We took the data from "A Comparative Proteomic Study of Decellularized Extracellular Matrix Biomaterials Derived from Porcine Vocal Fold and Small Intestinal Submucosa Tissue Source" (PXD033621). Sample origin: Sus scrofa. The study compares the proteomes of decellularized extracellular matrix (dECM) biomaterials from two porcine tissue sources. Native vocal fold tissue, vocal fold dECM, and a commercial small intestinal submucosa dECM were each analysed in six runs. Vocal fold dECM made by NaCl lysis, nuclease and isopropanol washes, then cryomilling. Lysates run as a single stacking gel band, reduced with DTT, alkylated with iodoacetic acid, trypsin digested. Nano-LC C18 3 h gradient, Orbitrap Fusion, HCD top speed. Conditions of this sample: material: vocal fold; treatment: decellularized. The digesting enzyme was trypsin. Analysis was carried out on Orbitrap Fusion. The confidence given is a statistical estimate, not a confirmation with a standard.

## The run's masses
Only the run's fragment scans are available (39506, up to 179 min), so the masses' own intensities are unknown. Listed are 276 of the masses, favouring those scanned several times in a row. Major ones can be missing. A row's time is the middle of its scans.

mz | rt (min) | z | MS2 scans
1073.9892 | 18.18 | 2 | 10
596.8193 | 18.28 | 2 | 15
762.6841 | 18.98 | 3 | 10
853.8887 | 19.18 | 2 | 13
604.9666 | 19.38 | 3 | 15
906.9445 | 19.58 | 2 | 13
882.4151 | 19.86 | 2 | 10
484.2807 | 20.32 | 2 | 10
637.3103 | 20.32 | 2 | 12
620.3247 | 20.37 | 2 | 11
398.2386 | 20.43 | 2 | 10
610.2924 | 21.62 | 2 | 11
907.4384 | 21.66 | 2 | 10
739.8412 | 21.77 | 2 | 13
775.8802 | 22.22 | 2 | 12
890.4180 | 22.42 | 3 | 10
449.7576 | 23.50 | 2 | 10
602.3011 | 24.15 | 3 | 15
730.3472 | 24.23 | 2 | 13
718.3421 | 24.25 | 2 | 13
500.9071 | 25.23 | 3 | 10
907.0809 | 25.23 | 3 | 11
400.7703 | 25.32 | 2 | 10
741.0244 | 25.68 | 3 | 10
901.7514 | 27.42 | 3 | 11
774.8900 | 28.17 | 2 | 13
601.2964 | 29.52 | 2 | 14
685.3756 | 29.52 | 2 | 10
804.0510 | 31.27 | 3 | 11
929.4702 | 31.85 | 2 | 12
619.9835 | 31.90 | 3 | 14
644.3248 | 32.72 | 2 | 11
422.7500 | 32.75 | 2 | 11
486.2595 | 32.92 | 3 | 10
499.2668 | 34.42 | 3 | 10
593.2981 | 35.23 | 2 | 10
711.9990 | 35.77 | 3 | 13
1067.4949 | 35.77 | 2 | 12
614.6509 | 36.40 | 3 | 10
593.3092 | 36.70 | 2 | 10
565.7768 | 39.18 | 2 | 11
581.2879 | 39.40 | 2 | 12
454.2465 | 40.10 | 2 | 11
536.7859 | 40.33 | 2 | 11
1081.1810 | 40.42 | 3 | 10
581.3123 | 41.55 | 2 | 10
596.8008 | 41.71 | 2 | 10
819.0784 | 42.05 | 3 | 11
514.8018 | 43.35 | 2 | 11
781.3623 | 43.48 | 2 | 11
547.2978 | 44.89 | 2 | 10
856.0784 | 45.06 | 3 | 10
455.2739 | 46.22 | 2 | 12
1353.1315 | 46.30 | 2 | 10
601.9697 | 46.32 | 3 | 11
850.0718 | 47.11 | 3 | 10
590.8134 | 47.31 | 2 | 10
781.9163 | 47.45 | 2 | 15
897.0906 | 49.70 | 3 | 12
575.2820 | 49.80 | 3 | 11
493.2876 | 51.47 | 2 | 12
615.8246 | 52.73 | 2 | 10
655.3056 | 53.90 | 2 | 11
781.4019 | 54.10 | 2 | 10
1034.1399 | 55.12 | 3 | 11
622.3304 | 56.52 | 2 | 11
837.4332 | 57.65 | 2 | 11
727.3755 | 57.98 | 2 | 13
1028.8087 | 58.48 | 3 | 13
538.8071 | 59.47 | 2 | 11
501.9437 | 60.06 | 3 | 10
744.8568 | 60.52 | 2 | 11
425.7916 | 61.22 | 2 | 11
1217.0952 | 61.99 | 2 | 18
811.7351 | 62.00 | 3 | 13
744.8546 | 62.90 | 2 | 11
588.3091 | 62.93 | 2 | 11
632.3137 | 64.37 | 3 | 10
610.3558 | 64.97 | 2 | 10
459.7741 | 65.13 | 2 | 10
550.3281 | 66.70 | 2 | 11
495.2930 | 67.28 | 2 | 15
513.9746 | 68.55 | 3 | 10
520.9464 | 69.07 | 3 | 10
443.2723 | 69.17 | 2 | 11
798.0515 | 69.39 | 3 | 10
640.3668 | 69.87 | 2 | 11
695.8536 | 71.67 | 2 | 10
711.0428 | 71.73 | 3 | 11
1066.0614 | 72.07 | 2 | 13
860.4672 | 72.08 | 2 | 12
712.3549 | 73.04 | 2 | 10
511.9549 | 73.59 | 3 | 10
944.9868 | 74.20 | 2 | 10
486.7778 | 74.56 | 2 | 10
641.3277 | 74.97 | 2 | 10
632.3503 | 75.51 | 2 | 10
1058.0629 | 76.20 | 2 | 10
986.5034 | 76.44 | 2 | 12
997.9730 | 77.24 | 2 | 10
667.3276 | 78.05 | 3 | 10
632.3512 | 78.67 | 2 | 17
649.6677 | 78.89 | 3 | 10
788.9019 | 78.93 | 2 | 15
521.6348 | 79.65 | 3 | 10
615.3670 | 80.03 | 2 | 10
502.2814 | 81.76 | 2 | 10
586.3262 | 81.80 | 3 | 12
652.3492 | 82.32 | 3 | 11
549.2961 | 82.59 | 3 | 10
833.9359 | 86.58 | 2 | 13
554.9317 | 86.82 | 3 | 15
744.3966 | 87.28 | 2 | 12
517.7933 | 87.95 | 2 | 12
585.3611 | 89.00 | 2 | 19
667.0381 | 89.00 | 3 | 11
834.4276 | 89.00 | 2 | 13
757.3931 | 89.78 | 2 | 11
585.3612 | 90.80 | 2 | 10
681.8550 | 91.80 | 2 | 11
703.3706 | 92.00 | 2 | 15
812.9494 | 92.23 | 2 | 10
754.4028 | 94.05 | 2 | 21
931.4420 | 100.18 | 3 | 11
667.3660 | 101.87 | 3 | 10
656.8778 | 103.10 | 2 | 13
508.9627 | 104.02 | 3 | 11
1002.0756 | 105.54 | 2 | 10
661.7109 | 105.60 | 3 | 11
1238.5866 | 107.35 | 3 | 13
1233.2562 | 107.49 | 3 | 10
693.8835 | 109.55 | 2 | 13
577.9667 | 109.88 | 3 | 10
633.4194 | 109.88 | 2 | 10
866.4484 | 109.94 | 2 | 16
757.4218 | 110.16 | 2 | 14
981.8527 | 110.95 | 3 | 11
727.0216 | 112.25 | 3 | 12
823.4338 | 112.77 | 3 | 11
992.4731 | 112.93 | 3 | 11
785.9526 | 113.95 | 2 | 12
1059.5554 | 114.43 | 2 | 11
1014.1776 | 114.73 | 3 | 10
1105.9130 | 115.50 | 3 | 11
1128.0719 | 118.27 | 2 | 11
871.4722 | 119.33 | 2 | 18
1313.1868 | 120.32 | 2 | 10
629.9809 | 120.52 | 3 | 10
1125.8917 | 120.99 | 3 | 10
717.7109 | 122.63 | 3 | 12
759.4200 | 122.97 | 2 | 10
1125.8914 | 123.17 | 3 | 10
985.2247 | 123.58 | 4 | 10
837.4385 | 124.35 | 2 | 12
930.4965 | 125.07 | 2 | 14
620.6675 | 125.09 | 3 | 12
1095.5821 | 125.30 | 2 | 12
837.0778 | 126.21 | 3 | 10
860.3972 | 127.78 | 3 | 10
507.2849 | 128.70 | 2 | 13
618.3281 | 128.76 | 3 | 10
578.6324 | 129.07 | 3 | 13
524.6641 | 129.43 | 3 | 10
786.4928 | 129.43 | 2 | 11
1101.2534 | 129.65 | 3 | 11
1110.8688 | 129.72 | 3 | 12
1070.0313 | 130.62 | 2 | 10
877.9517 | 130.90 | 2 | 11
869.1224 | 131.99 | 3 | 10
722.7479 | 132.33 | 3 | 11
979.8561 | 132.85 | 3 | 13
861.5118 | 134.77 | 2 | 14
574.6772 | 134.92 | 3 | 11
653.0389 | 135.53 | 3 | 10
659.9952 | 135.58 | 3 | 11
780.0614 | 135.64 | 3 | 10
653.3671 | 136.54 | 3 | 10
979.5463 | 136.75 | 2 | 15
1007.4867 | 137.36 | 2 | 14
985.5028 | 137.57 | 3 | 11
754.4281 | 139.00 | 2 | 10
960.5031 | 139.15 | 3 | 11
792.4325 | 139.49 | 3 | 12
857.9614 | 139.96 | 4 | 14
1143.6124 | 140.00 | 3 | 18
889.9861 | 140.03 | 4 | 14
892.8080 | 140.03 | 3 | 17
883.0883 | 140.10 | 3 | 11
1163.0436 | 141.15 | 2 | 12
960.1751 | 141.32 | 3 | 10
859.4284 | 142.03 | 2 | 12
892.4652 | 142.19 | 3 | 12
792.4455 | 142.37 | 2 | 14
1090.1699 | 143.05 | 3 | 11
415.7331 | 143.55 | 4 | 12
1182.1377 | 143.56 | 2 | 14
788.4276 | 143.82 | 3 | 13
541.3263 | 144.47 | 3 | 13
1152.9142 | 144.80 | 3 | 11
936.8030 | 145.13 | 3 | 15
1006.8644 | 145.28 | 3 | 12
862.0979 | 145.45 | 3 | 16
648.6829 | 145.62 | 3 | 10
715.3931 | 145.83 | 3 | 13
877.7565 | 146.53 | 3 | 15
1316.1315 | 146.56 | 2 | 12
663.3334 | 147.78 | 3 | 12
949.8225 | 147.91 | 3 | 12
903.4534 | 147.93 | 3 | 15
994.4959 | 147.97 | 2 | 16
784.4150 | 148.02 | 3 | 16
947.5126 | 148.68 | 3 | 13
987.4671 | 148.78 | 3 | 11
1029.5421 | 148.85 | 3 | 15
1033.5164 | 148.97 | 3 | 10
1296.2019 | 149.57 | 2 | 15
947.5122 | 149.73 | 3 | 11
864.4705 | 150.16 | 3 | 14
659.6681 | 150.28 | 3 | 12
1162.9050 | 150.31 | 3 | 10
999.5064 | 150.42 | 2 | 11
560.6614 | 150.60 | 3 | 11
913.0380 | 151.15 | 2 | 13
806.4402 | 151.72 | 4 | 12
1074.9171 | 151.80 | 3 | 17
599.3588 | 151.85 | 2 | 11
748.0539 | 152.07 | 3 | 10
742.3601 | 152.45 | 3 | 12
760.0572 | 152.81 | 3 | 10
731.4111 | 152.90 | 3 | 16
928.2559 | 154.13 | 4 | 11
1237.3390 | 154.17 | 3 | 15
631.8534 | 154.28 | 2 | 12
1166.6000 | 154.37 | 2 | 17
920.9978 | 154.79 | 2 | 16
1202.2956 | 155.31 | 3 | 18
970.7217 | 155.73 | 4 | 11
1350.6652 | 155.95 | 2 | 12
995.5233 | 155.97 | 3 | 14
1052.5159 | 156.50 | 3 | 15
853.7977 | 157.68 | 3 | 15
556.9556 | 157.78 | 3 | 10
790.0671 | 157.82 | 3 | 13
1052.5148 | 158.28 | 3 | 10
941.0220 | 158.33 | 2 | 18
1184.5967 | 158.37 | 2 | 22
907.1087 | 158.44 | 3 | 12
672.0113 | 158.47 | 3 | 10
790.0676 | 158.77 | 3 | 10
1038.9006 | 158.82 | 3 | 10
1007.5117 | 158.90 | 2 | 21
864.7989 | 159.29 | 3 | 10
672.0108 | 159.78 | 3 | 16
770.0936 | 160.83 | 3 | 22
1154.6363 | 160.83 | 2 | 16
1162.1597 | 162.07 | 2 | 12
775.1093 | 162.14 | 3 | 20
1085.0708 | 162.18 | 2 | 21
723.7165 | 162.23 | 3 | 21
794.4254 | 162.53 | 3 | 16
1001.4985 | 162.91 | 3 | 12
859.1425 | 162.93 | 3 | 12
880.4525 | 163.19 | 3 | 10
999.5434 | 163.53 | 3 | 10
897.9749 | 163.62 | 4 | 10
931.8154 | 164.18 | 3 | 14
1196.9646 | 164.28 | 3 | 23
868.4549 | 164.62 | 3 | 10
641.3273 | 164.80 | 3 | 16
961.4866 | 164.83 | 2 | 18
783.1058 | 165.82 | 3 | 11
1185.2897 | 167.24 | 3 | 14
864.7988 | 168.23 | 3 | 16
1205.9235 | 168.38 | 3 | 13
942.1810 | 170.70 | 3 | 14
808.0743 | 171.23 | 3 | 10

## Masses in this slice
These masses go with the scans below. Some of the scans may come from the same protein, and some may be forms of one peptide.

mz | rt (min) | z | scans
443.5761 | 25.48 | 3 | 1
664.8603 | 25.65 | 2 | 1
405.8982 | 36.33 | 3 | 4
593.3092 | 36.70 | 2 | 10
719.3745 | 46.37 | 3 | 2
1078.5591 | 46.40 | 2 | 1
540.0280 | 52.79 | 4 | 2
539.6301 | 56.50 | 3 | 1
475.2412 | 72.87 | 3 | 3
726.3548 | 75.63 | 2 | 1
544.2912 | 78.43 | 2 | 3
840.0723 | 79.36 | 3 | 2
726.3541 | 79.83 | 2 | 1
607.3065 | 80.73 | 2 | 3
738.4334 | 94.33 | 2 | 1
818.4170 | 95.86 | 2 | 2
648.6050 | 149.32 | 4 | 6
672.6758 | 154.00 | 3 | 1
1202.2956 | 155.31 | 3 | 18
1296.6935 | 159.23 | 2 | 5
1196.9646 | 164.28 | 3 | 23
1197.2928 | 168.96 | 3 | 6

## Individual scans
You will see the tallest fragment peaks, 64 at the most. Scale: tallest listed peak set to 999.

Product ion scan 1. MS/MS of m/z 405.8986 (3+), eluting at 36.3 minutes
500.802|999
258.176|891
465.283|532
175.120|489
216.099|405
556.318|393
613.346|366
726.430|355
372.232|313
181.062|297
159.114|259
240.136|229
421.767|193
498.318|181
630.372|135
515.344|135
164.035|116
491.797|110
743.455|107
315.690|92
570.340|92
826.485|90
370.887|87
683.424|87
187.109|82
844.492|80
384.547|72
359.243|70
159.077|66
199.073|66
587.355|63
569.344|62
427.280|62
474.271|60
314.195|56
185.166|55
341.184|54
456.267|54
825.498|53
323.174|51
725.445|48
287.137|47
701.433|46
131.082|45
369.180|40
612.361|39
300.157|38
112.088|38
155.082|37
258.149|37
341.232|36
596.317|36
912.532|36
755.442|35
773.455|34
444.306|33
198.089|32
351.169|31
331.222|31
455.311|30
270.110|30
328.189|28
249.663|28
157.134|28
Peptide: SQASVLDAIRR (0.99)
From: Collagen alpha-3(VI) chain (COL6A3, A0A8D1N6W3)
What each peak is:
112.09 → immonium R-NH3
131.08 → internal-AS-CO
159.08 → internal-AS
159.11 → internal-SV-CO
175.12 → y(1)+
187.11 → internal-SV
198.09 → b(2)-H2O+
199.07 → b(2)-NH3+
216.10 → b(2)+
240.14 → internal-ASV-H2O
249.66 → y(4)-NH3++
258.15 → internal-ASV
258.18 → y(4)++
270.11 → b(3)-NH3+
287.14 → b(3)+
300.16 → internal-LDA
314.20 → y(2)-NH3+
315.69 → y(5)++
328.19 → internal-VLD
331.22 → y(2)+
341.23 → internal-AIR
372.23 → y(6)++
421.77 → y(7)++
427.28 → y(3)-NH3+
444.31 → y(3)+
465.28 → y(8)++
491.80 → y(9)-H2O++
498.32 → y(4)-NH3+
500.80 → y(9)++
515.34 → y(4)+
556.32 → y(10)-NH3++
612.36 → y(5)-H2O+
613.35 → y(5)-NH3+
630.37 → y(5)+
725.45 → y(6)-H2O+
726.43 → y(6)-NH3+
743.46 → y(6)+
825.50 → y(7)-NH3+
912.53 → y(8)-NH3+

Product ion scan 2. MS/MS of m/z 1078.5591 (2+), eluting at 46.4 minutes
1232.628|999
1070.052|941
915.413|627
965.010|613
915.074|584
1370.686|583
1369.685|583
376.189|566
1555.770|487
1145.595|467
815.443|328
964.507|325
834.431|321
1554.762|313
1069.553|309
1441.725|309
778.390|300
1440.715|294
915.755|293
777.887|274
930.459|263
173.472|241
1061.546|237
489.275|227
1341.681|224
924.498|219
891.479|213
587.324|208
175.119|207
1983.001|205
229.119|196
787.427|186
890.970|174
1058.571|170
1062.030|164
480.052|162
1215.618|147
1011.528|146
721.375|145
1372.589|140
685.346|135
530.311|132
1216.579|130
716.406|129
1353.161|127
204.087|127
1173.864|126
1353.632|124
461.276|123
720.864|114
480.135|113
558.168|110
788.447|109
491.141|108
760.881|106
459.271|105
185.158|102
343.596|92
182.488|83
Peptide: VEFLLNAHSSKDEVQNAVR (0.99)
From: Collagen alpha-3(VI) chain (COL6A3, A0A8D1N6W3)
What each peak is:
175.12 → y(1)+
229.12 → b(2)+
376.19 → b(3)+
459.27 → y(4)+
461.28 → a(4)+
489.28 → b(4)+
587.32 → y(5)+
685.35 → y(12)++
716.41 → b(6)+
720.86 → y(13)++
777.89 → y(14)++
778.39 → y(14)++ 13C
787.43 → b(7)+
815.44 → y(7)+
834.43 → y(15)++
890.97 → y(16)++
891.48 → y(16)++ 13C
924.50 → b(8)+
930.46 → y(8)+
964.51 → y(17)++
965.01 → y(17)++ 13C
1011.53 → b(9)+
1058.57 → y(9)+
1069.55 → precursor-H2O++
1070.05 → precursor-NH3++
1145.60 → y(10)+
1232.63 → y(11)+
1341.68 → b(12)+
1369.69 → y(12)+
1370.69 → y(12)+ 13C
1440.72 → y(13)+
1441.73 → y(13)+ 13C
1554.76 → y(14)+
1555.77 → y(14)+ 13C

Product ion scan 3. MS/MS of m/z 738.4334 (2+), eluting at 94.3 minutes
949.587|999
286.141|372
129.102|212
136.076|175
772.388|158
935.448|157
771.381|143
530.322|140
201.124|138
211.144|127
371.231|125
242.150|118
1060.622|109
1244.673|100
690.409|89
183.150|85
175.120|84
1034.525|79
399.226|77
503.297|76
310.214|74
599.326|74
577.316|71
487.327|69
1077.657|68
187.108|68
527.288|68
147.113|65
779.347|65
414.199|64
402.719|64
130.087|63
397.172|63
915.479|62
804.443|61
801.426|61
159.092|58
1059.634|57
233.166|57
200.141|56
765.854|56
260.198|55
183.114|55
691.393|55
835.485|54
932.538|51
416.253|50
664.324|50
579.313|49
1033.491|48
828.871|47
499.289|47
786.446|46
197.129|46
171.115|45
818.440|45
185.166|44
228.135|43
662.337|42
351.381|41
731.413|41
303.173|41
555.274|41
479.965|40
Peptide: IGDLQP(ox)HIVNLLK (0.55) / IGDLQPH(ox)IVNLLK (0.15) / none of these (0.30)
From: Collagen alpha-3(VI) chain (COL6A3, A0A8D1N6W3), if the peptide is right
What each peak is for the first candidate:
129.10 → y(1)-H2O+
130.09 → y(1)-NH3+
147.11 → y(1)+
171.12 → b(2)+
260.20 → y(2)+
286.14 → b(3)+
371.23 → a(4)+
399.23 → b(4)+
414.20 → internal-GDLQ
487.33 → y(4)+
499.29 → a(5)+
527.29 → b(5)+
577.32 → internal-P(ox)HIVN
949.59 → y(8)+
1060.62 → y(9)-NH3+
1077.66 → y(9)+

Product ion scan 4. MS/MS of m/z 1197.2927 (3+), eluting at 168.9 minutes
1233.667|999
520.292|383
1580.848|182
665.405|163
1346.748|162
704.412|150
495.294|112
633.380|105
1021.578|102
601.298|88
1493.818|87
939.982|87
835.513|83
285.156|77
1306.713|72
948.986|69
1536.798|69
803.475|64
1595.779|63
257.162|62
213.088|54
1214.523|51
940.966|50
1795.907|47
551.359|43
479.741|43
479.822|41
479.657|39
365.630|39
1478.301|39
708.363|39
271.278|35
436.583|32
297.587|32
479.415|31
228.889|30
Peptide: GGAVPIGIGIGN(deam)ADITEMQTISFIPDFAVAIPTFR (0.80) / none of these (0.20)
From: Collagen alpha-3(VI) chain (COL6A3, A0A8D1N6W3), if the peptide is right
What each peak is:
213.09 → internal-PD
257.16 → a(4)+
285.16 → b(4)+
495.29 → b(6)+
520.29 → y(4)+
551.36 → internal-PIGIGI
601.30 → internal-PDFAVA
633.38 → y(5)+
665.41 → b(8)+
704.41 → y(6)+
803.48 → y(7)+
835.51 → b(10)+
1021.58 → y(9)+
1233.67 → y(11)+
1306.71 → b(15)+
1346.75 → y(12)+
1493.82 → y(13)+
1536.80 → b(17)+
1580.85 → y(14)+
1795.91 → b(19)+

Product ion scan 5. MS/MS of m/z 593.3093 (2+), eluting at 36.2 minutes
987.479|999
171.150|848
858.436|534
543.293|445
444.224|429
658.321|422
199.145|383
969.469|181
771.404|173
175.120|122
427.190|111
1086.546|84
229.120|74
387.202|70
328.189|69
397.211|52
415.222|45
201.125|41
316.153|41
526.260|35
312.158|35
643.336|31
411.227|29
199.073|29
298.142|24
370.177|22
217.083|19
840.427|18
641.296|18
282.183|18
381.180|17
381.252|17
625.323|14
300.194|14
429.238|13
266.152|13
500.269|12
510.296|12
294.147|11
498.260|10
Peptide: VVESLDVGPDR (0.99)
From: Collagen alpha-3(VI) chain (COL6A3, A0A8D1N6W3)
What each peak is:
171.15 → a(2)+
175.12 → y(1)+
199.07 → internal-ES-H2O
199.15 → b(2)+
201.13 → internal-SL
217.08 → internal-ES
229.12 → internal-VE
298.14 → internal-VES-H2O
300.19 → a(3)+
316.15 → internal-VES
328.19 → b(3)+
370.18 → y(3)-NH3+
387.20 → y(3)+
397.21 → b(4)-H2O+
415.22 → b(4)+
429.24 → internal-VESL
444.22 → y(4)+
510.30 → b(5)-H2O+
543.29 → y(5)+
625.32 → b(6)-H2O+
641.30 → y(6)-NH3+
643.34 → b(6)+
658.32 → y(6)+
771.40 → y(7)+
840.43 → y(8)-H2O+
858.44 → y(8)+
969.47 → y(9)-H2O+
987.48 → y(9)+
1086.55 → y(10)+

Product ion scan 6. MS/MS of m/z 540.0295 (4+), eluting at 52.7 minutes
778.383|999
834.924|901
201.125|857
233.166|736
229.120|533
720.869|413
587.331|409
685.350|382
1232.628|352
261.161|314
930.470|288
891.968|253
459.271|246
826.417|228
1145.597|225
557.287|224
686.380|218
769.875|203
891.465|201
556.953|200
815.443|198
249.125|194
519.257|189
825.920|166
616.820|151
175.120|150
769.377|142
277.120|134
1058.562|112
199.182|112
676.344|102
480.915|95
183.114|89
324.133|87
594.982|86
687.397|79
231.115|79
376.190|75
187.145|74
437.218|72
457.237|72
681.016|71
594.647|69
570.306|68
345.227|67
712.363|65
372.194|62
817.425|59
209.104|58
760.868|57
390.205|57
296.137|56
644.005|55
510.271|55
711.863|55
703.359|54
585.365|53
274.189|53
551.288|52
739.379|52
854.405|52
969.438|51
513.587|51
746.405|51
Compared with scan 2, this peptide measures about 0.99 Da heavier. Recurring here: that scan's y(5)+, y(7)+, y(8)+, y(9)+, y(10)+, y(11)+, y(12)++ and y(13)++. Moved by the same mass, divided by the ion's charge: scan 2's y(14)++ to 778.38, y(15)++ to 834.92, y(16)++ to 891.47.
Peptide: VEFLLN(deam)AHSSKDEVQNAVR (0.99)
From: Collagen alpha-3(VI) chain (COL6A3, A0A8D1N6W3)
What each peak is:
175.12 → y(1)+
201.13 → a(2)+
209.10 → internal-AH
229.12 → b(2)+
233.17 → internal-FL-CO
249.13 → internal-EF-CO
261.16 → internal-FL
274.19 → y(2)+
277.12 → internal-EF
296.14 → internal-AHS
324.13 → internal-N(deam)AH
345.23 → y(3)+
372.19 → internal-EFL-H2O
376.19 → b(3)+
390.21 → internal-EFL
437.22 → internal-LN(deam)AH
457.24 → y(12)+++
459.27 → y(4)+
480.92 → y(13)+++
519.26 → y(14)+++
556.95 → y(15)+++
557.29 → y(15)+++ 13C
570.31 → y(5)-NH3+
587.33 → y(5)+
594.65 → y(16)+++
594.98 → y(16)+++ 13C
616.82 → y(11)++
676.34 → y(12)-H2O++
685.35 → y(12)++
711.86 → y(13)-H2O++
712.36 → y(13)-H2O++ 13C
720.87 → y(13)++
769.38 → y(14)-H2O++
769.88 → y(14)-NH3++
778.38 → y(14)++
815.44 → y(7)+
825.92 → y(15)-H2O++
826.42 → y(15)-NH3++
834.92 → y(15)++
891.47 → y(16)++
891.97 → y(16)++ 13C
930.47 → y(8)+
1058.56 → y(9)+
1145.60 → y(10)+
1232.63 → y(11)+

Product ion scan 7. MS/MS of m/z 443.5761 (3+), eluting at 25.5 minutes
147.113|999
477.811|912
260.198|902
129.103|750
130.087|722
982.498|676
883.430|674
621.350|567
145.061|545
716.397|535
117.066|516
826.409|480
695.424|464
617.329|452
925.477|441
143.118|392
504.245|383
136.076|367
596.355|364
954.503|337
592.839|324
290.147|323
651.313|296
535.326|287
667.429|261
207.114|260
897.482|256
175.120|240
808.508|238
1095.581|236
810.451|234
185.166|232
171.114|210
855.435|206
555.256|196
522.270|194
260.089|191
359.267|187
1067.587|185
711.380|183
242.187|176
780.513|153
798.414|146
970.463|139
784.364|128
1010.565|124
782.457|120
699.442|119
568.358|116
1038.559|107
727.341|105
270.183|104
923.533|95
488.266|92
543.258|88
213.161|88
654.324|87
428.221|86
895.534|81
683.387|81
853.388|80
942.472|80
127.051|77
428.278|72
Peptide: SGDDVRGPSVVLK (0.99)
From: Collagen alpha-3(VI) chain (COL6A3, A0A8D1N6W3)
What each peak is:
117.07 → a(2)+
127.05 → b(2)-H2O+
129.10 → y(1)-H2O+
130.09 → y(1)-NH3+
145.06 → b(2)+
147.11 → y(1)+
242.19 → y(2)-H2O+
260.09 → b(3)+
260.20 → y(2)+
359.27 → y(3)+
428.28 → y(8)++
477.81 → y(9)++
535.33 → y(10)++
592.84 → y(11)++
621.35 → y(12)++
699.44 → y(7)+
784.36 → b(8)+
853.39 → b(9)-H2O+
942.47 → a(10)+
970.46 → b(10)+

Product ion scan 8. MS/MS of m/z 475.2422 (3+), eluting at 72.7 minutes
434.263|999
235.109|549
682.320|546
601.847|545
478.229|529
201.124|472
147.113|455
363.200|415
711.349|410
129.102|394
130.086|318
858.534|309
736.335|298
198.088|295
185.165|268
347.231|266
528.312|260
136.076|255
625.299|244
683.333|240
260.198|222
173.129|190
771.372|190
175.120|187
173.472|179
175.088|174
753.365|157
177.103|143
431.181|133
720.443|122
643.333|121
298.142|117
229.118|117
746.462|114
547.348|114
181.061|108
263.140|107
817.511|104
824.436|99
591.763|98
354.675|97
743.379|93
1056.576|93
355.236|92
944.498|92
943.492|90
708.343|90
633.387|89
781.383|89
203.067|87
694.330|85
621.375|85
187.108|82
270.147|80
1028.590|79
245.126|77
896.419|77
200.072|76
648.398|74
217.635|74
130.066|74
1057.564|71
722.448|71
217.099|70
Peptide: LVDSLDVGFDTSR (0.99)
From: Collagen alpha-3(VI) chain (COL6A3, A0A8D1N6W3)
What each peak is:
175.12 → y(1)+
185.17 → a(2)+
245.13 → y(2)-NH3+
363.20 → y(3)+
431.18 → internal-DSLD
478.23 → y(4)+
528.31 → b(5)+
625.30 → y(5)+
643.33 → b(6)+
682.32 → y(6)+
781.38 → y(7)+
896.42 → y(8)+

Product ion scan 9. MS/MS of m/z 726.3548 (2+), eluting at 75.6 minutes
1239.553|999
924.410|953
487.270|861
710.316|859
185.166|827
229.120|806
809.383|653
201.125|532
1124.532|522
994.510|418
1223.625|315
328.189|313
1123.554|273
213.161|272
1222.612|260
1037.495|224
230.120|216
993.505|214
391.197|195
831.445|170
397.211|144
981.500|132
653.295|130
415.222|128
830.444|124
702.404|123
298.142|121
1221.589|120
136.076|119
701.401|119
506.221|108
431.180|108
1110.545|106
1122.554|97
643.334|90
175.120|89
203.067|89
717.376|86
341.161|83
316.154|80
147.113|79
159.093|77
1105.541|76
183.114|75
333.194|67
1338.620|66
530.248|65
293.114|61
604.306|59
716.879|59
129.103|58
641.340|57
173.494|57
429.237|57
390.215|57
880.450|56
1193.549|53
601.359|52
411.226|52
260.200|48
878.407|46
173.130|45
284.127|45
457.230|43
Relative to scan 8, this peptide measures about 27.99 Da heavier. Shared peaks include scan 8's b(6)+ and y(1)+. Shifted by that mass: that scan's y(3)+ to 391.20, y(4)+ to 506.22, y(5)+ to 653.30, y(6)+ to 710.32, y(7)+ to 809.38.
Peptide: LVDSLDVGFDTS(fo)R (0.65) / LVDSLDVGFDT(fo)SR (0.25)
From: Collagen alpha-3(VI) chain (COL6A3, A0A8D1N6W3)
What each peak is for the first candidate:
173.13 → internal-SL-CO
175.12 → y(1)+
183.11 → internal-SL-H2O
185.17 → a(2)+
201.13 → internal-SL
203.07 → internal-DS
213.16 → b(2)+
229.12 → internal-LD
298.14 → internal-DSL-H2O
316.15 → internal-DSL
328.19 → b(3)+
391.20 → y(3)+
397.21 → b(4)-H2O+
415.22 → b(4)+
431.18 → internal-DSLD
506.22 → y(4)+
643.33 → b(6)+
653.30 → y(5)+
710.32 → y(6)+
809.38 → y(7)+
924.41 → y(8)+
1037.50 → y(9)+
1124.53 → y(10)+
1239.55 → y(11)+
1338.62 → y(12)+

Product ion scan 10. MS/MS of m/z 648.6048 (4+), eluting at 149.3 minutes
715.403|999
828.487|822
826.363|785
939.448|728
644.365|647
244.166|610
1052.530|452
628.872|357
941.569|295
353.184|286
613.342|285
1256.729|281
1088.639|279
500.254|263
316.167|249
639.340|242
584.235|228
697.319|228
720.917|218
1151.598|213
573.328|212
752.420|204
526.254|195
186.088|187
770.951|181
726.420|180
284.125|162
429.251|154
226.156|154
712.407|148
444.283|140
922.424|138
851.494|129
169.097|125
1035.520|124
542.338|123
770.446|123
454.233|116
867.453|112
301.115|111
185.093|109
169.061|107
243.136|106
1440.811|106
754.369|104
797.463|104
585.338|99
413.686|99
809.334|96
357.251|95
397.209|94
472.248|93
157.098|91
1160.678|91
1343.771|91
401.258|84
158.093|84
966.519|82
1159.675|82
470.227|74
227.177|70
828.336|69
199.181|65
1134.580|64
Peptide: NADPGELELIVPSPAFILAAESLPK (0.99)
From: Collagen alpha-3(VI) chain (COL6A3, A0A8D1N6W3)
What each peak is:
157.10 → internal-PS-CO
158.09 → a(2)+
169.06 → b(2)-NH3+
169.10 → internal-PA
185.09 → internal-PS
186.09 → b(2)+
199.18 → internal-LI-CO
226.16 → y(2)-H2O+
227.18 → internal-LI
243.14 → internal-EL
244.17 → y(2)+
284.13 → internal-ADP
301.12 → b(3)+
316.17 → internal-PAF
353.18 → internal-PSPA
357.25 → y(3)+
397.21 → internal-PGEL
429.25 → internal-PAFI
444.28 → y(4)+
500.25 → internal-PSPAF
526.25 → internal-PGELE
542.34 → internal-PAFIL
573.33 → y(5)+
584.24 → b(6)+
628.87 → y(12)++
639.34 → internal-PGELEL
644.37 → y(6)+
697.32 → b(7)+
715.40 → y(7)+
720.92 → y(14)++
770.45 → y(15)++
770.95 → y(15)++ 13C
809.33 → b(8)-NH3+
826.36 → b(8)+
828.49 → y(8)+
922.42 → b(9)-NH3+
939.45 → b(9)+
941.57 → y(9)+
1052.53 → b(10)+
1088.64 → y(10)+
1134.58 → b(11)-NH3+
1151.60 → b(11)+
1159.68 → y(11)+
1160.68 → y(11)+ 13C
1256.73 → y(12)+
1343.77 → y(13)+
1440.81 → y(14)+

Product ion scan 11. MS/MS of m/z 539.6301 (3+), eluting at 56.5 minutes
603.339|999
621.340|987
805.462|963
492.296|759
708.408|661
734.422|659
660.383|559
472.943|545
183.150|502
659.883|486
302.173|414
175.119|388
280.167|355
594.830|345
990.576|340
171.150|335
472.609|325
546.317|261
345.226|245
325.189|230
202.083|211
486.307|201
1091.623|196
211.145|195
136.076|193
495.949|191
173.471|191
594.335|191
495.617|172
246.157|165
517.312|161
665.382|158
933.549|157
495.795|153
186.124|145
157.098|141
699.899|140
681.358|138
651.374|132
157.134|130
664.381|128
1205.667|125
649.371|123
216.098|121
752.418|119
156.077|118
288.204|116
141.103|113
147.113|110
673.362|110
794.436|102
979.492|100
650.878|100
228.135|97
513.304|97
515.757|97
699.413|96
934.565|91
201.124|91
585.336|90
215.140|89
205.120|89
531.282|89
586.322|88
Peptide: GGSPLNTGKALEFVAR (0.99)
From: Collagen alpha-3(VI) chain (COL6A3, A0A8D1N6W3)
What each peak is:
175.12 → y(1)+
183.15 → internal-PL-CO
186.12 → internal-GK
202.08 → b(3)+
211.15 → internal-PL
216.10 → internal-NT
228.14 → internal-LN
246.16 → y(2)+
325.19 → internal-PLN
345.23 → y(3)+
472.61 → y(13)+++
472.94 → y(13)+++ 13C
492.30 → y(4)+
495.80 → y(9)++
546.32 → y(10)++
594.34 → y(11)-H2O++
594.83 → y(11)-NH3++
603.34 → y(11)++
621.34 → y(5)+
650.88 → y(12)-H2O++
651.37 → y(12)-NH3++
659.88 → y(12)++
660.38 → y(12)++ 13C
699.90 → y(13)-NH3++
708.41 → y(13)++
734.42 → y(6)+
805.46 → y(7)+
933.55 → y(8)+
990.58 → y(9)+
1091.62 → y(10)+
1205.67 → y(11)+

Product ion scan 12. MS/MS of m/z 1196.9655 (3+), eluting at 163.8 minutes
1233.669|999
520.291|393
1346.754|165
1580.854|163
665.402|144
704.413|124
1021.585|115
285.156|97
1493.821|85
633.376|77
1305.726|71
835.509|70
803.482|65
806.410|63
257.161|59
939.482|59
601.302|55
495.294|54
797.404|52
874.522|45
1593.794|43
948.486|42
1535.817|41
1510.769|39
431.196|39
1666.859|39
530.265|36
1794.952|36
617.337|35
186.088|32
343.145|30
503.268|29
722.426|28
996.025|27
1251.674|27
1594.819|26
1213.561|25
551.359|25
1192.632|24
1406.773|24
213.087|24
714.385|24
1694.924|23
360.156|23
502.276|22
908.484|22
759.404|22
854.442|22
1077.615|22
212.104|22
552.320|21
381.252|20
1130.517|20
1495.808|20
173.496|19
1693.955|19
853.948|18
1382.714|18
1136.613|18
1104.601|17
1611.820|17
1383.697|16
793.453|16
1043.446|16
Peptide: GGAVPIGIGIGNADITEMQTISFIPDFAVAIPTFR (0.99)
From: Collagen alpha-3(VI) chain (COL6A3, A0A8D1N6W3)
What each peak is:
186.09 → b(3)+
213.09 → internal-PD
257.16 → a(4)+
285.16 → b(4)+
360.16 → internal-PDF
381.25 → internal-AVPI
431.20 → internal-PDFA
495.29 → b(6)+
502.28 → y(4)-H2O+
503.27 → y(4)-NH3+
520.29 → y(4)+
530.27 → internal-PDFAV
551.36 → internal-PIGIGI
552.32 → b(7)+
601.30 → internal-PDFAVA
617.34 → y(11)++
633.38 → y(5)+
665.40 → b(8)+
704.41 → y(6)+
722.43 → b(9)+
803.48 → y(7)+
835.51 → b(10)+
874.52 → y(8)+
1021.59 → y(9)+
1077.62 → b(13)+
1136.61 → y(10)+
1192.63 → b(14)+
1233.67 → y(11)+
1305.73 → b(15)+
1346.75 → y(12)+
1406.77 → b(16)+
1493.82 → y(13)+
1510.77 → y(28)-NH3++
1535.82 → b(17)+
1580.85 → y(14)+
1666.86 → b(18)+
1693.96 → y(15)+
1794.95 → precursor++

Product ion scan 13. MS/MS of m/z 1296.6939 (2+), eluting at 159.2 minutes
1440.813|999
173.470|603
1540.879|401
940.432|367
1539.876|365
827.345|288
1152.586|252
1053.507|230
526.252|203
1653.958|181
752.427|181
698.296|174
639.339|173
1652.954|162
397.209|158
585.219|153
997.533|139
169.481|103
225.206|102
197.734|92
Compared with scan 10, the neutral mass is about 0.98 Da heavier. The peaks in common include scan 10's y(14)+. Moved by the same mass: scan 10's b(6)+ to 585.22, b(7)+ to 698.30, b(8)+ to 827.35, b(9)+ to 940.43, b(10)+ to 1053.51.
Peptide: N(deam)ADPGELELIVPSPAFILAAESLPK (0.85) / none of these (0.15)
From: Collagen alpha-3(VI) chain (COL6A3, A0A8D1N6W3)
What each peak is:
397.21 → internal-PGEL
526.25 → internal-PGELE
585.22 → b(6)+
639.34 → internal-PGELEL
698.30 → b(7)+
827.35 → b(8)+
940.43 → b(9)+
1053.51 → b(10)+
1152.59 → b(11)+
1440.81 → y(14)+
1539.88 → y(15)+
1540.88 → y(15)+ 13C
1652.95 → y(16)+
1653.96 → y(16)+ 13C

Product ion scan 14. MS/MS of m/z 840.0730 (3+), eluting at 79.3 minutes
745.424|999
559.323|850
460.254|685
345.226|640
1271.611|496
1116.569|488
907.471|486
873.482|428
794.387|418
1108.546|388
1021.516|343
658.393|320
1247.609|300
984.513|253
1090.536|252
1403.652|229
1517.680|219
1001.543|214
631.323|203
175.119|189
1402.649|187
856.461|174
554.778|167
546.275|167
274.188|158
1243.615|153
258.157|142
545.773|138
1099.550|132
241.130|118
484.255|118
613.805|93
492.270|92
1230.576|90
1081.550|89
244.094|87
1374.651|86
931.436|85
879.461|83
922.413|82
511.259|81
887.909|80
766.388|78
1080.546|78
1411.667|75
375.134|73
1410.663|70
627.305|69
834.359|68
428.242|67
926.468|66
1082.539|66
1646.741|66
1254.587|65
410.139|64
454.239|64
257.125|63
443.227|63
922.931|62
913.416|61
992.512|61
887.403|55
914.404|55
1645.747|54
Peptide: TRPEFYLNSYMDQQSVVN(deam)AVR (0.99)
From: Collagen alpha-3(VI) chain (COL6A3, A0A8D1N6W3)
What each peak is:
175.12 → y(1)+
241.13 → b(2)-NH3+
244.09 → internal-DQ
257.13 → internal-QQ
258.16 → b(2)+
274.19 → y(2)+
345.23 → y(3)+
375.13 → internal-MDQ
410.14 → internal-YMD
428.24 → y(8)-H2O++
443.23 → y(4)-NH3+
454.24 → b(7)++
460.25 → y(4)+
484.26 → b(4)+
492.27 → y(9)-H2O++
511.26 → b(8)++
545.77 → b(9)-H2O++
546.28 → b(9)-H2O++ 13C
554.78 → b(9)++
559.32 → y(5)+
627.31 → b(10)-H2O++
631.32 → b(5)+
658.39 → y(6)+
745.42 → y(7)+
766.39 → a(6)+
794.39 → b(6)+
856.46 → y(8)-NH3+
873.48 → y(8)+
887.40 → b(14)++
887.91 → b(14)++ 13C
907.47 → b(7)+
922.41 → b(15)-NH3++
984.51 → y(9)-NH3+
1001.54 → y(9)+
1021.52 → b(8)+
1080.55 → a(9)+
1081.55 → a(9)+ 13C
1090.54 → b(9)-H2O+
1099.55 → y(10)-NH3+
1108.55 → b(9)+
1116.57 → y(10)+
1230.58 → y(11)-NH3+
1243.62 → a(10)+
1247.61 → y(11)+
1254.59 → b(10)-NH3+
1271.61 → b(10)+
1374.65 → a(11)+
1402.65 → b(11)+
1403.65 → b(11)+ 13C
1410.66 → y(12)+
1411.67 → y(12)+ 13C
1517.68 → b(12)+
1645.75 → b(13)+
1646.74 → b(13)+ 13C

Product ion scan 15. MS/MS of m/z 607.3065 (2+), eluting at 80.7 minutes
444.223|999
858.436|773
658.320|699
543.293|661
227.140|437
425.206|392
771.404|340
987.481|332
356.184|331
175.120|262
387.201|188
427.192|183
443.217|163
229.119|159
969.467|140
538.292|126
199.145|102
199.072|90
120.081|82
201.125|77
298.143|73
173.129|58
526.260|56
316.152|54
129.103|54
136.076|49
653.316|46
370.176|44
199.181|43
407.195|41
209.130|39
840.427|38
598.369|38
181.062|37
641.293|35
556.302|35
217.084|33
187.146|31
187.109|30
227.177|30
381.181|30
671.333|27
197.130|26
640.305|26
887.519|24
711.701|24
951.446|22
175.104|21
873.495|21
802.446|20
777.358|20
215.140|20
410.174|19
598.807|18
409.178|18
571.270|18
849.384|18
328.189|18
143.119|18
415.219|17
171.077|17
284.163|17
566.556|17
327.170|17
Relative to scan 5, this peptide measures about 27.99 Da heavier. Recurring here: that scan's y(1)+, y(3)+, y(4)+, y(5)+, y(6)+, y(7)+, y(8)+ and y(9)+. Shifted by that mass: that scan's b(2)+ to 227.14, b(3)+ to 356.18, b(4)+ to 443.22, b(6)+ to 671.33.
Peptide: (fo)-VVESLDVGPDR (0.90)
From: Collagen alpha-3(VI) chain (COL6A3, A0A8D1N6W3)
What each peak is:
173.13 → internal-SL-CO
175.12 → y(1)+
199.07 → internal-ES-H2O
199.15 → a(2)+
201.13 → internal-SL
209.13 → b(2)-H2O+
217.08 → internal-ES
227.14 → b(2)+
229.12 → internal-VE
298.14 → internal-VES-H2O
316.15 → internal-VES
328.19 → a(3)+
356.18 → b(3)+
370.18 → y(3)-NH3+
387.20 → y(3)+
415.22 → a(4)+
425.21 → b(4)-H2O+
427.19 → y(4)-NH3+
443.22 → b(4)+
444.22 → y(4)+
526.26 → y(5)-NH3+
538.29 → b(5)-H2O+
543.29 → y(5)+
556.30 → b(5)+
640.31 → y(6)-H2O+
641.29 → y(6)-NH3+
653.32 → b(6)-H2O+
658.32 → y(6)+
671.33 → b(6)+
771.40 → y(7)+
840.43 → y(8)-H2O+
858.44 → y(8)+
969.47 → y(9)-H2O+
987.48 → y(9)+

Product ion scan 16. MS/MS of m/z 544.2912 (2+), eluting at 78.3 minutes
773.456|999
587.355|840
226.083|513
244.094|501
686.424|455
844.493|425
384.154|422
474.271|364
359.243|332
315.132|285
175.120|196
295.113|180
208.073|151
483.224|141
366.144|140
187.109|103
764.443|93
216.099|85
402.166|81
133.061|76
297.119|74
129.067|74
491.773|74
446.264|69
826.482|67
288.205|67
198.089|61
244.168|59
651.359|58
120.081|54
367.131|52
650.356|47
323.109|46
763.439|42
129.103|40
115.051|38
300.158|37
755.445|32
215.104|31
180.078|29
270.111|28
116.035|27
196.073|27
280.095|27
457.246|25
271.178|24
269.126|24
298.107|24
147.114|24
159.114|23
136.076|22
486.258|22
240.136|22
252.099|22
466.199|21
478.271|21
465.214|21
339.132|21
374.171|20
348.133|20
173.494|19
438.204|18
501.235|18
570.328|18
Peptide: (fo)-SQASVLDAIR (0.80) / S(fo)QASVLDAIR (0.10)
From: Collagen alpha-3(VI) chain (COL6A3, A0A8D1N6W3)
What each peak is for the first candidate:
116.04 → b(1)+
159.11 → internal-SV-CO
175.12 → y(1)+
187.11 → internal-SV
216.10 → a(2)+
226.08 → b(2)-H2O+
244.09 → b(2)+
271.18 → y(2)-NH3+
288.21 → y(2)+
297.12 → b(3)-H2O+
298.11 → b(3)-NH3+
300.16 → internal-LDA
315.13 → b(3)+
359.24 → y(3)+
374.17 → a(4)+
384.15 → b(4)-H2O+
402.17 → b(4)+
457.25 → y(4)-NH3+
474.27 → y(4)+
478.27 → y(9)-NH3++
483.22 → b(5)-H2O+
501.24 → b(5)+
570.33 → y(5)-NH3+
587.36 → y(5)+
686.42 → y(6)+
755.45 → y(7)-H2O+
773.46 → y(7)+
826.48 → y(8)-H2O+
844.49 → y(8)+

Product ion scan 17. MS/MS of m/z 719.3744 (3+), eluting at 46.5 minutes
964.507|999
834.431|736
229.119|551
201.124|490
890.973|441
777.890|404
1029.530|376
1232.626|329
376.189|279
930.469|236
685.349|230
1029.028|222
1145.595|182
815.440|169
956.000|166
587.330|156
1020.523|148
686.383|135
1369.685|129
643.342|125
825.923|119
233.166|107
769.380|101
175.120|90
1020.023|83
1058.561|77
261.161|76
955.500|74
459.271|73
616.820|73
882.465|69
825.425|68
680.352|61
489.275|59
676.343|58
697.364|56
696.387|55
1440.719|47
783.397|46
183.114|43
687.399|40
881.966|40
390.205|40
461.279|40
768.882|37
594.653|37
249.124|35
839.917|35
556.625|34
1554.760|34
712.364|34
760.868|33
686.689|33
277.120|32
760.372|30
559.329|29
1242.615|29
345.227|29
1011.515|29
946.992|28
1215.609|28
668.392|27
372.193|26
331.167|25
The same neutral mass as scan 2, at another charge and at about the same time. Recurring here: scan 2's y(12)+, y(12)++, y(13)+, y(14)+, y(14)++, y(15)++, y(16)++ and y(17)++.
Peptide: VEFLLNAHSSKDEVQNAVR (0.99)
From: Collagen alpha-3(VI) chain (COL6A3, A0A8D1N6W3)
What each peak is:
175.12 → y(1)+
201.12 → a(2)+
229.12 → b(2)+
233.17 → internal-FL-CO
249.12 → internal-EF-CO
261.16 → internal-FL
277.12 → internal-EF
345.23 → y(3)+
372.19 → internal-EFL-H2O
376.19 → b(3)+
390.21 → internal-EFL
459.27 → y(4)+
461.28 → a(4)+
489.28 → b(4)+
587.33 → y(5)+
616.82 → y(11)++
643.34 → y(17)+++
676.34 → y(12)-H2O++
685.35 → y(12)++
768.88 → y(14)-H2O++
769.38 → y(14)-NH3++
777.89 → y(14)++
815.44 → y(7)+
825.43 → y(15)-H2O++
825.92 → y(15)-NH3++
834.43 → y(15)++
881.97 → y(16)-H2O++
882.47 → y(16)-NH3++
890.97 → y(16)++
930.47 → y(8)+
955.50 → y(17)-H2O++
956.00 → y(17)-NH3++
964.51 → y(17)++
1020.02 → y(18)-H2O++
1020.52 → y(18)-NH3++
1029.03 → y(18)++
1029.53 → y(18)++ 13C
1058.56 → y(9)+
1145.60 → y(10)+
1215.61 → y(11)-NH3+
1232.63 → y(11)+
1369.69 → y(12)+
1440.72 → y(13)+
1554.76 → y(14)+

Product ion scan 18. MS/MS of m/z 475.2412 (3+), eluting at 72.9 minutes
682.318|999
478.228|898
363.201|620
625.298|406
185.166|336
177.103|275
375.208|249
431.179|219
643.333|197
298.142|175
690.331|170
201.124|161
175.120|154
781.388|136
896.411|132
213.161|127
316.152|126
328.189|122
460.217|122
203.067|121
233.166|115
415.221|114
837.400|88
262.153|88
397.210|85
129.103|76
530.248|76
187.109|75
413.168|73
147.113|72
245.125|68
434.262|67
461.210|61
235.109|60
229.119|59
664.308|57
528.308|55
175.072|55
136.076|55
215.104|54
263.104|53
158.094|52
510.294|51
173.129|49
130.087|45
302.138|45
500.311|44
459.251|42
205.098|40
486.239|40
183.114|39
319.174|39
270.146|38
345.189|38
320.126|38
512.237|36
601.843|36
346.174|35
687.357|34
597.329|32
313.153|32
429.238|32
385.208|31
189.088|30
The same precursor as scan 8 and at about the same time. The peaks in common include that scan's b(6)+, y(1)+, y(3)+, y(4)+, y(5)+, y(6)+, y(7)+ and y(8)+.
Peptide: LVDSLDVGFDTSR (0.99)
From: Collagen alpha-3(VI) chain (COL6A3, A0A8D1N6W3)
What each peak is:
158.09 → y(1)-NH3+
173.13 → internal-SL-CO
175.07 → internal-DS-CO
175.12 → y(1)+
177.10 → internal-GF-CO
183.11 → internal-SL-H2O
185.17 → a(2)+
187.11 → internal-VD-CO
189.09 → internal-TS
201.12 → internal-SL
203.07 → internal-DS
205.10 → internal-GF
213.16 → b(2)+
215.10 → internal-VD
229.12 → internal-LD
235.11 → internal-FD-CO
245.13 → y(2)-NH3+
262.15 → y(2)+
263.10 → internal-FD
298.14 → internal-DSL-H2O
302.14 → internal-VDS
313.15 → y(5)++
316.15 → internal-DSL
320.13 → internal-GFD
328.19 → b(3)+
345.19 → y(3)-H2O+
346.17 → y(3)-NH3+
363.20 → y(3)+
385.21 → internal-LDVG
397.21 → b(4)-H2O+
415.22 → b(4)+
431.18 → internal-DSLD
460.22 → y(4)-H2O+
478.23 → y(4)+
500.31 → a(5)+
510.29 → b(5)-H2O+
528.31 → b(5)+
625.30 → y(5)+
643.33 → b(6)+
664.31 → y(6)-H2O+
682.32 → y(6)+
781.39 → y(7)+
896.41 → y(8)+

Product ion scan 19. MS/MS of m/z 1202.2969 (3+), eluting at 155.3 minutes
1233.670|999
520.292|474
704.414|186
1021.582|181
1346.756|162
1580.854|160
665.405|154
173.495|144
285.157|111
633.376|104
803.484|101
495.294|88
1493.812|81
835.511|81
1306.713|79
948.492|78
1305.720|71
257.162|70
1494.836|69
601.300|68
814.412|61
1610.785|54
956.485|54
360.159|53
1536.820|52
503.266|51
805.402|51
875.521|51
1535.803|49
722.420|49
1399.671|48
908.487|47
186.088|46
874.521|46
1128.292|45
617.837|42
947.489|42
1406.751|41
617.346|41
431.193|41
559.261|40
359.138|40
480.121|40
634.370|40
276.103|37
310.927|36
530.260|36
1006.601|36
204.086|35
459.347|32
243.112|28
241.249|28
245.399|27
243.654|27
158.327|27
Relative to scan 12, the neutral mass is about 15.99 Da heavier. The peaks in common include that scan's y(7)+, y(8)+, y(9)+, y(11)+, y(11)++, y(12)+, y(13)+ and y(14)+.
Peptide: GGAVPIGIGIGNADITEM(ox)QTISFIPDFAVAIPTFR (0.99)
From: Collagen alpha-3(VI) chain (COL6A3, A0A8D1N6W3)
What each peak is:
186.09 → b(3)+
243.11 → internal-GNA
257.16 → a(4)+
276.10 → internal-M(ox)Q
285.16 → b(4)+
360.16 → internal-PDF
431.19 → internal-PDFA
495.29 → b(6)+
503.27 → y(4)-NH3+
520.29 → y(4)+
530.26 → internal-PDFAV
601.30 → internal-PDFAVA
617.35 → y(11)++
633.38 → y(5)+
665.41 → b(8)+
704.41 → y(6)+
722.42 → b(9)+
803.48 → y(7)+
835.51 → b(10)+
874.52 → y(8)+
875.52 → y(8)+ 13C
1021.58 → y(9)+
1233.67 → y(11)+
1305.72 → b(15)+
1306.71 → b(15)+ 13C
1346.76 → y(12)+
1406.75 → b(16)+
1493.81 → y(13)+
1535.80 → b(17)+
1580.85 → y(14)+

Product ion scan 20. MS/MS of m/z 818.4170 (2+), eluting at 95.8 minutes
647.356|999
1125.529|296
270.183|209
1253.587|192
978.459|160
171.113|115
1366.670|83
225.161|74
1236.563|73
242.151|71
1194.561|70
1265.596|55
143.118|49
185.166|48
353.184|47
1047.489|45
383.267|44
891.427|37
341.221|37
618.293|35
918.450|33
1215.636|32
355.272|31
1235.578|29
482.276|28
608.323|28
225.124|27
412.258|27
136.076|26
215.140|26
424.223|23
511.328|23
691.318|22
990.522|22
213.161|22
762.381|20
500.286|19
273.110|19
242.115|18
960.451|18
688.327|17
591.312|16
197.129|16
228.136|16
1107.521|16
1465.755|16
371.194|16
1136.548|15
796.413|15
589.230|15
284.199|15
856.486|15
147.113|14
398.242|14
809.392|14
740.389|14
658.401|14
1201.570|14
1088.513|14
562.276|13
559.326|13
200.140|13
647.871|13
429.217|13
Peptide: VAVIQFSEDPRVEF (0.99)
From: Collagen alpha-3(VI) chain (COL6A3, A0A8D1N6W3)
What each peak is:
143.12 → a(2)+
171.11 → b(2)+
185.17 → internal-VI-CO
213.16 → internal-VI
242.15 → internal-IQ
270.18 → b(3)+
284.20 → internal-AVI
341.22 → internal-VIQ
355.27 → a(4)+
383.27 → b(4)+
412.26 → internal-AVIQ
482.28 → internal-PRVE
511.33 → b(5)+
618.29 → y(10)-H2O++
647.36 → y(5)+
658.40 → b(6)+
762.38 → y(6)+
891.43 → y(7)+
960.45 → y(8)-H2O+
978.46 → y(8)+
1107.52 → y(9)-H2O+
1125.53 → y(9)+
1235.58 → y(10)-H2O+
1236.56 → y(10)-NH3+
1253.59 → y(10)+
1366.67 → y(11)+
1465.76 → y(12)+

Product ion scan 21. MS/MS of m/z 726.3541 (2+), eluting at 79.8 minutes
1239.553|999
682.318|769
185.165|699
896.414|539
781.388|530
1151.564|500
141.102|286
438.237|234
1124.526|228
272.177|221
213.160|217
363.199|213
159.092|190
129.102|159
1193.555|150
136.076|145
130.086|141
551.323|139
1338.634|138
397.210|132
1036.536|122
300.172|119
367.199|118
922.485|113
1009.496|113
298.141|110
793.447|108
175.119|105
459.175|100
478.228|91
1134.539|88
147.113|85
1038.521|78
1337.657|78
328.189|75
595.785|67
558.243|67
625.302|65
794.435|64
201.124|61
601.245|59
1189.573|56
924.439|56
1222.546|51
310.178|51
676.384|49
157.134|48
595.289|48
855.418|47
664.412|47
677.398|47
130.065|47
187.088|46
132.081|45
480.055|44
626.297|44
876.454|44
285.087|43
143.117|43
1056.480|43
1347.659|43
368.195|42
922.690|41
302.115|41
Against scan 8, the neutral mass is about 27.99 Da heavier. The peaks in common include scan 8's y(1)+, y(3)+, y(4)+, y(5)+, y(6)+, y(7)+ and y(8)+.
Peptide: LVDS(fo)LDVGFDTSR (0.85) / none of these (0.15)
From: Collagen alpha-3(VI) chain (COL6A3, A0A8D1N6W3)
What each peak is:
175.12 → y(1)+
185.17 → a(2)+
213.16 → b(2)+
310.18 → b(3)-H2O+
328.19 → b(3)+
363.20 → y(3)+
459.18 → internal-DS(fo)LD
478.23 → y(4)+
625.30 → y(5)+
682.32 → y(6)+
781.39 → y(7)+
896.41 → y(8)+
1009.50 → y(9)+
1124.53 → y(10)+
1239.55 → y(11)+
1338.63 → y(12)+

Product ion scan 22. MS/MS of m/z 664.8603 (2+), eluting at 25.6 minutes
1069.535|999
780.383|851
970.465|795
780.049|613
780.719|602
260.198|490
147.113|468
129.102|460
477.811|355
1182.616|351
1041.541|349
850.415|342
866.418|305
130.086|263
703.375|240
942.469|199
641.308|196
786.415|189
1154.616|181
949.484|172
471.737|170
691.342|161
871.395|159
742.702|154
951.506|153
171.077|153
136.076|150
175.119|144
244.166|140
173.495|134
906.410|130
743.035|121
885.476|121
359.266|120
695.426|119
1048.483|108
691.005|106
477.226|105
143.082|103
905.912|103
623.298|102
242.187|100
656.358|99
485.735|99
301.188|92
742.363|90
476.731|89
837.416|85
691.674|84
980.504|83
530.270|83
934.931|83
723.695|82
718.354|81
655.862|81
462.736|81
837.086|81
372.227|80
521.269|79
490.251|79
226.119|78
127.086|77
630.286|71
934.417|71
The same neutral mass as scan 7, at another charge and at about the same time. Shared peaks include that scan's b(10)+, y(1)+, y(2)+, y(3)+ and y(9)++.
Peptide: SGDDVRGPSVVLK (0.99)
From: Collagen alpha-3(VI) chain (COL6A3, A0A8D1N6W3)
What each peak is:
129.10 → y(1)-H2O+
130.09 → y(1)-NH3+
147.11 → y(1)+
242.19 → y(2)-H2O+
260.20 → y(2)+
359.27 → y(3)+
476.73 → b(10)-H2O++
477.23 → b(10)-NH3++
477.81 → y(9)++
485.74 → b(10)++
630.29 → b(6)+
655.86 → precursor-H2O++
656.36 → precursor-NH3++
871.40 → b(9)+
942.47 → a(10)+
970.47 → b(10)+
1041.54 → a(11)+
1069.54 → b(11)+
1154.62 → a(12)+
1182.62 → b(12)+

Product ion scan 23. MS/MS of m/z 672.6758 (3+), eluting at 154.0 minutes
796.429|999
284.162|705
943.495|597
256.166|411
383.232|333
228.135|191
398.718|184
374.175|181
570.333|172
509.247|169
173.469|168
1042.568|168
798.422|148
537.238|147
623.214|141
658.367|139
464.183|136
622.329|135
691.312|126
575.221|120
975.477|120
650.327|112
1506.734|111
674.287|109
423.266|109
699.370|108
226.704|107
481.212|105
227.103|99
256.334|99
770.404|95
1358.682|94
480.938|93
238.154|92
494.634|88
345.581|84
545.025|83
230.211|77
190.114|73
Peptide: (fo)-VGVVQFSNDVFPEFYLK (0.85) / none of these (0.15)
From: Collagen alpha-3(VI) chain (COL6A3, A0A8D1N6W3)
What each peak is:
227.10 → internal-PE
228.14 → internal-VQ
256.17 → a(3)+
284.16 → b(3)+
374.18 → internal-FPE
383.23 → b(4)+
398.72 → y(6)++
423.27 → y(3)+
464.18 → internal-FSND
537.24 → internal-PEFY
570.33 → y(4)+
650.33 → internal-PEFYL
658.37 → b(6)+
699.37 → y(5)+
796.43 → y(6)+
943.50 → y(7)+
1042.57 → y(8)+
1358.68 → y(11)+

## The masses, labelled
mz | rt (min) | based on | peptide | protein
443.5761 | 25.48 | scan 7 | SGDDVRGPSVVLK | COL6A3
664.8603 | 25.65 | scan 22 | SGDDVRGPSVVLK | COL6A3
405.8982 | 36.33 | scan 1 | SQASVLDAIRR | COL6A3
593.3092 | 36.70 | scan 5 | VVESLDVGPDR | COL6A3
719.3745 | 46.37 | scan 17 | VEFLLNAHSSKDEVQNAVR | COL6A3
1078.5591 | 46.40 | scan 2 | VEFLLNAHSSKDEVQNAVR | COL6A3
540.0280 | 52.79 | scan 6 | VEFLLN(deam)AHSSKDEVQNAVR | COL6A3
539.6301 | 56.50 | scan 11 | GGSPLNTGKALEFVAR | COL6A3
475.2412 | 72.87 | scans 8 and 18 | LVDSLDVGFDTSR | COL6A3
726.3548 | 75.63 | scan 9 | LVDSLDVGFDTS(fo)R (site uncertain) | COL6A3
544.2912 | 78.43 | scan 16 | (fo)-SQASVLDAIR (site uncertain) | COL6A3
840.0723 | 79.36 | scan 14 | TRPEFYLNSYMDQQSVVN(deam)AVR | COL6A3
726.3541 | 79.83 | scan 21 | LVDS(fo)LDVGFDTSR | COL6A3
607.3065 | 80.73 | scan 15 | (fo)-VVESLDVGPDR | COL6A3
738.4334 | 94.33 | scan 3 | IGDLQP(ox)HIVNLLK (uncertain) | COL6A3, if the peptide is right
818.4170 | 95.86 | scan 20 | VAVIQFSEDPRVEF | COL6A3
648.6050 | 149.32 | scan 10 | NADPGELELIVPSPAFILAAESLPK | COL6A3
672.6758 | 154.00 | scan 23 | (fo)-VGVVQFSNDVFPEFYLK | COL6A3
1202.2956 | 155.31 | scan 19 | GGAVPIGIGIGNADITEM(ox)QTISFIPDFAVAIPTFR | COL6A3
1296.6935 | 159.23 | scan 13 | N(deam)ADPGELELIVPSPAFILAAESLPK | COL6A3
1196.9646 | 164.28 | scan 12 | GGAVPIGIGIGNADITEMQTISFIPDFAVAIPTFR | COL6A3
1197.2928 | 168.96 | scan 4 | GGAVPIGIGIGN(deam)ADITEMQTISFIPDFAVAIPTFR (uncertain) | COL6A3, if the peptide is right

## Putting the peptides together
- Scans 1, 2, 5, 6, 7, 8, 9, 10, 11, 12, 13, 14, 15, 16, 17, 18, 19, 20, 21, 22 and 23: 12 peptides of Collagen alpha-3(VI) chain (COL6A3, A0A8D1N6W3). These scans cover residues 770-794, 847-857, 869-889, 937-949, 951-985, 1051-1093, 1268-1284, 1288-1298 and 1303-1318 of its 2917 residues. Scans 3 and 4 may belong here too.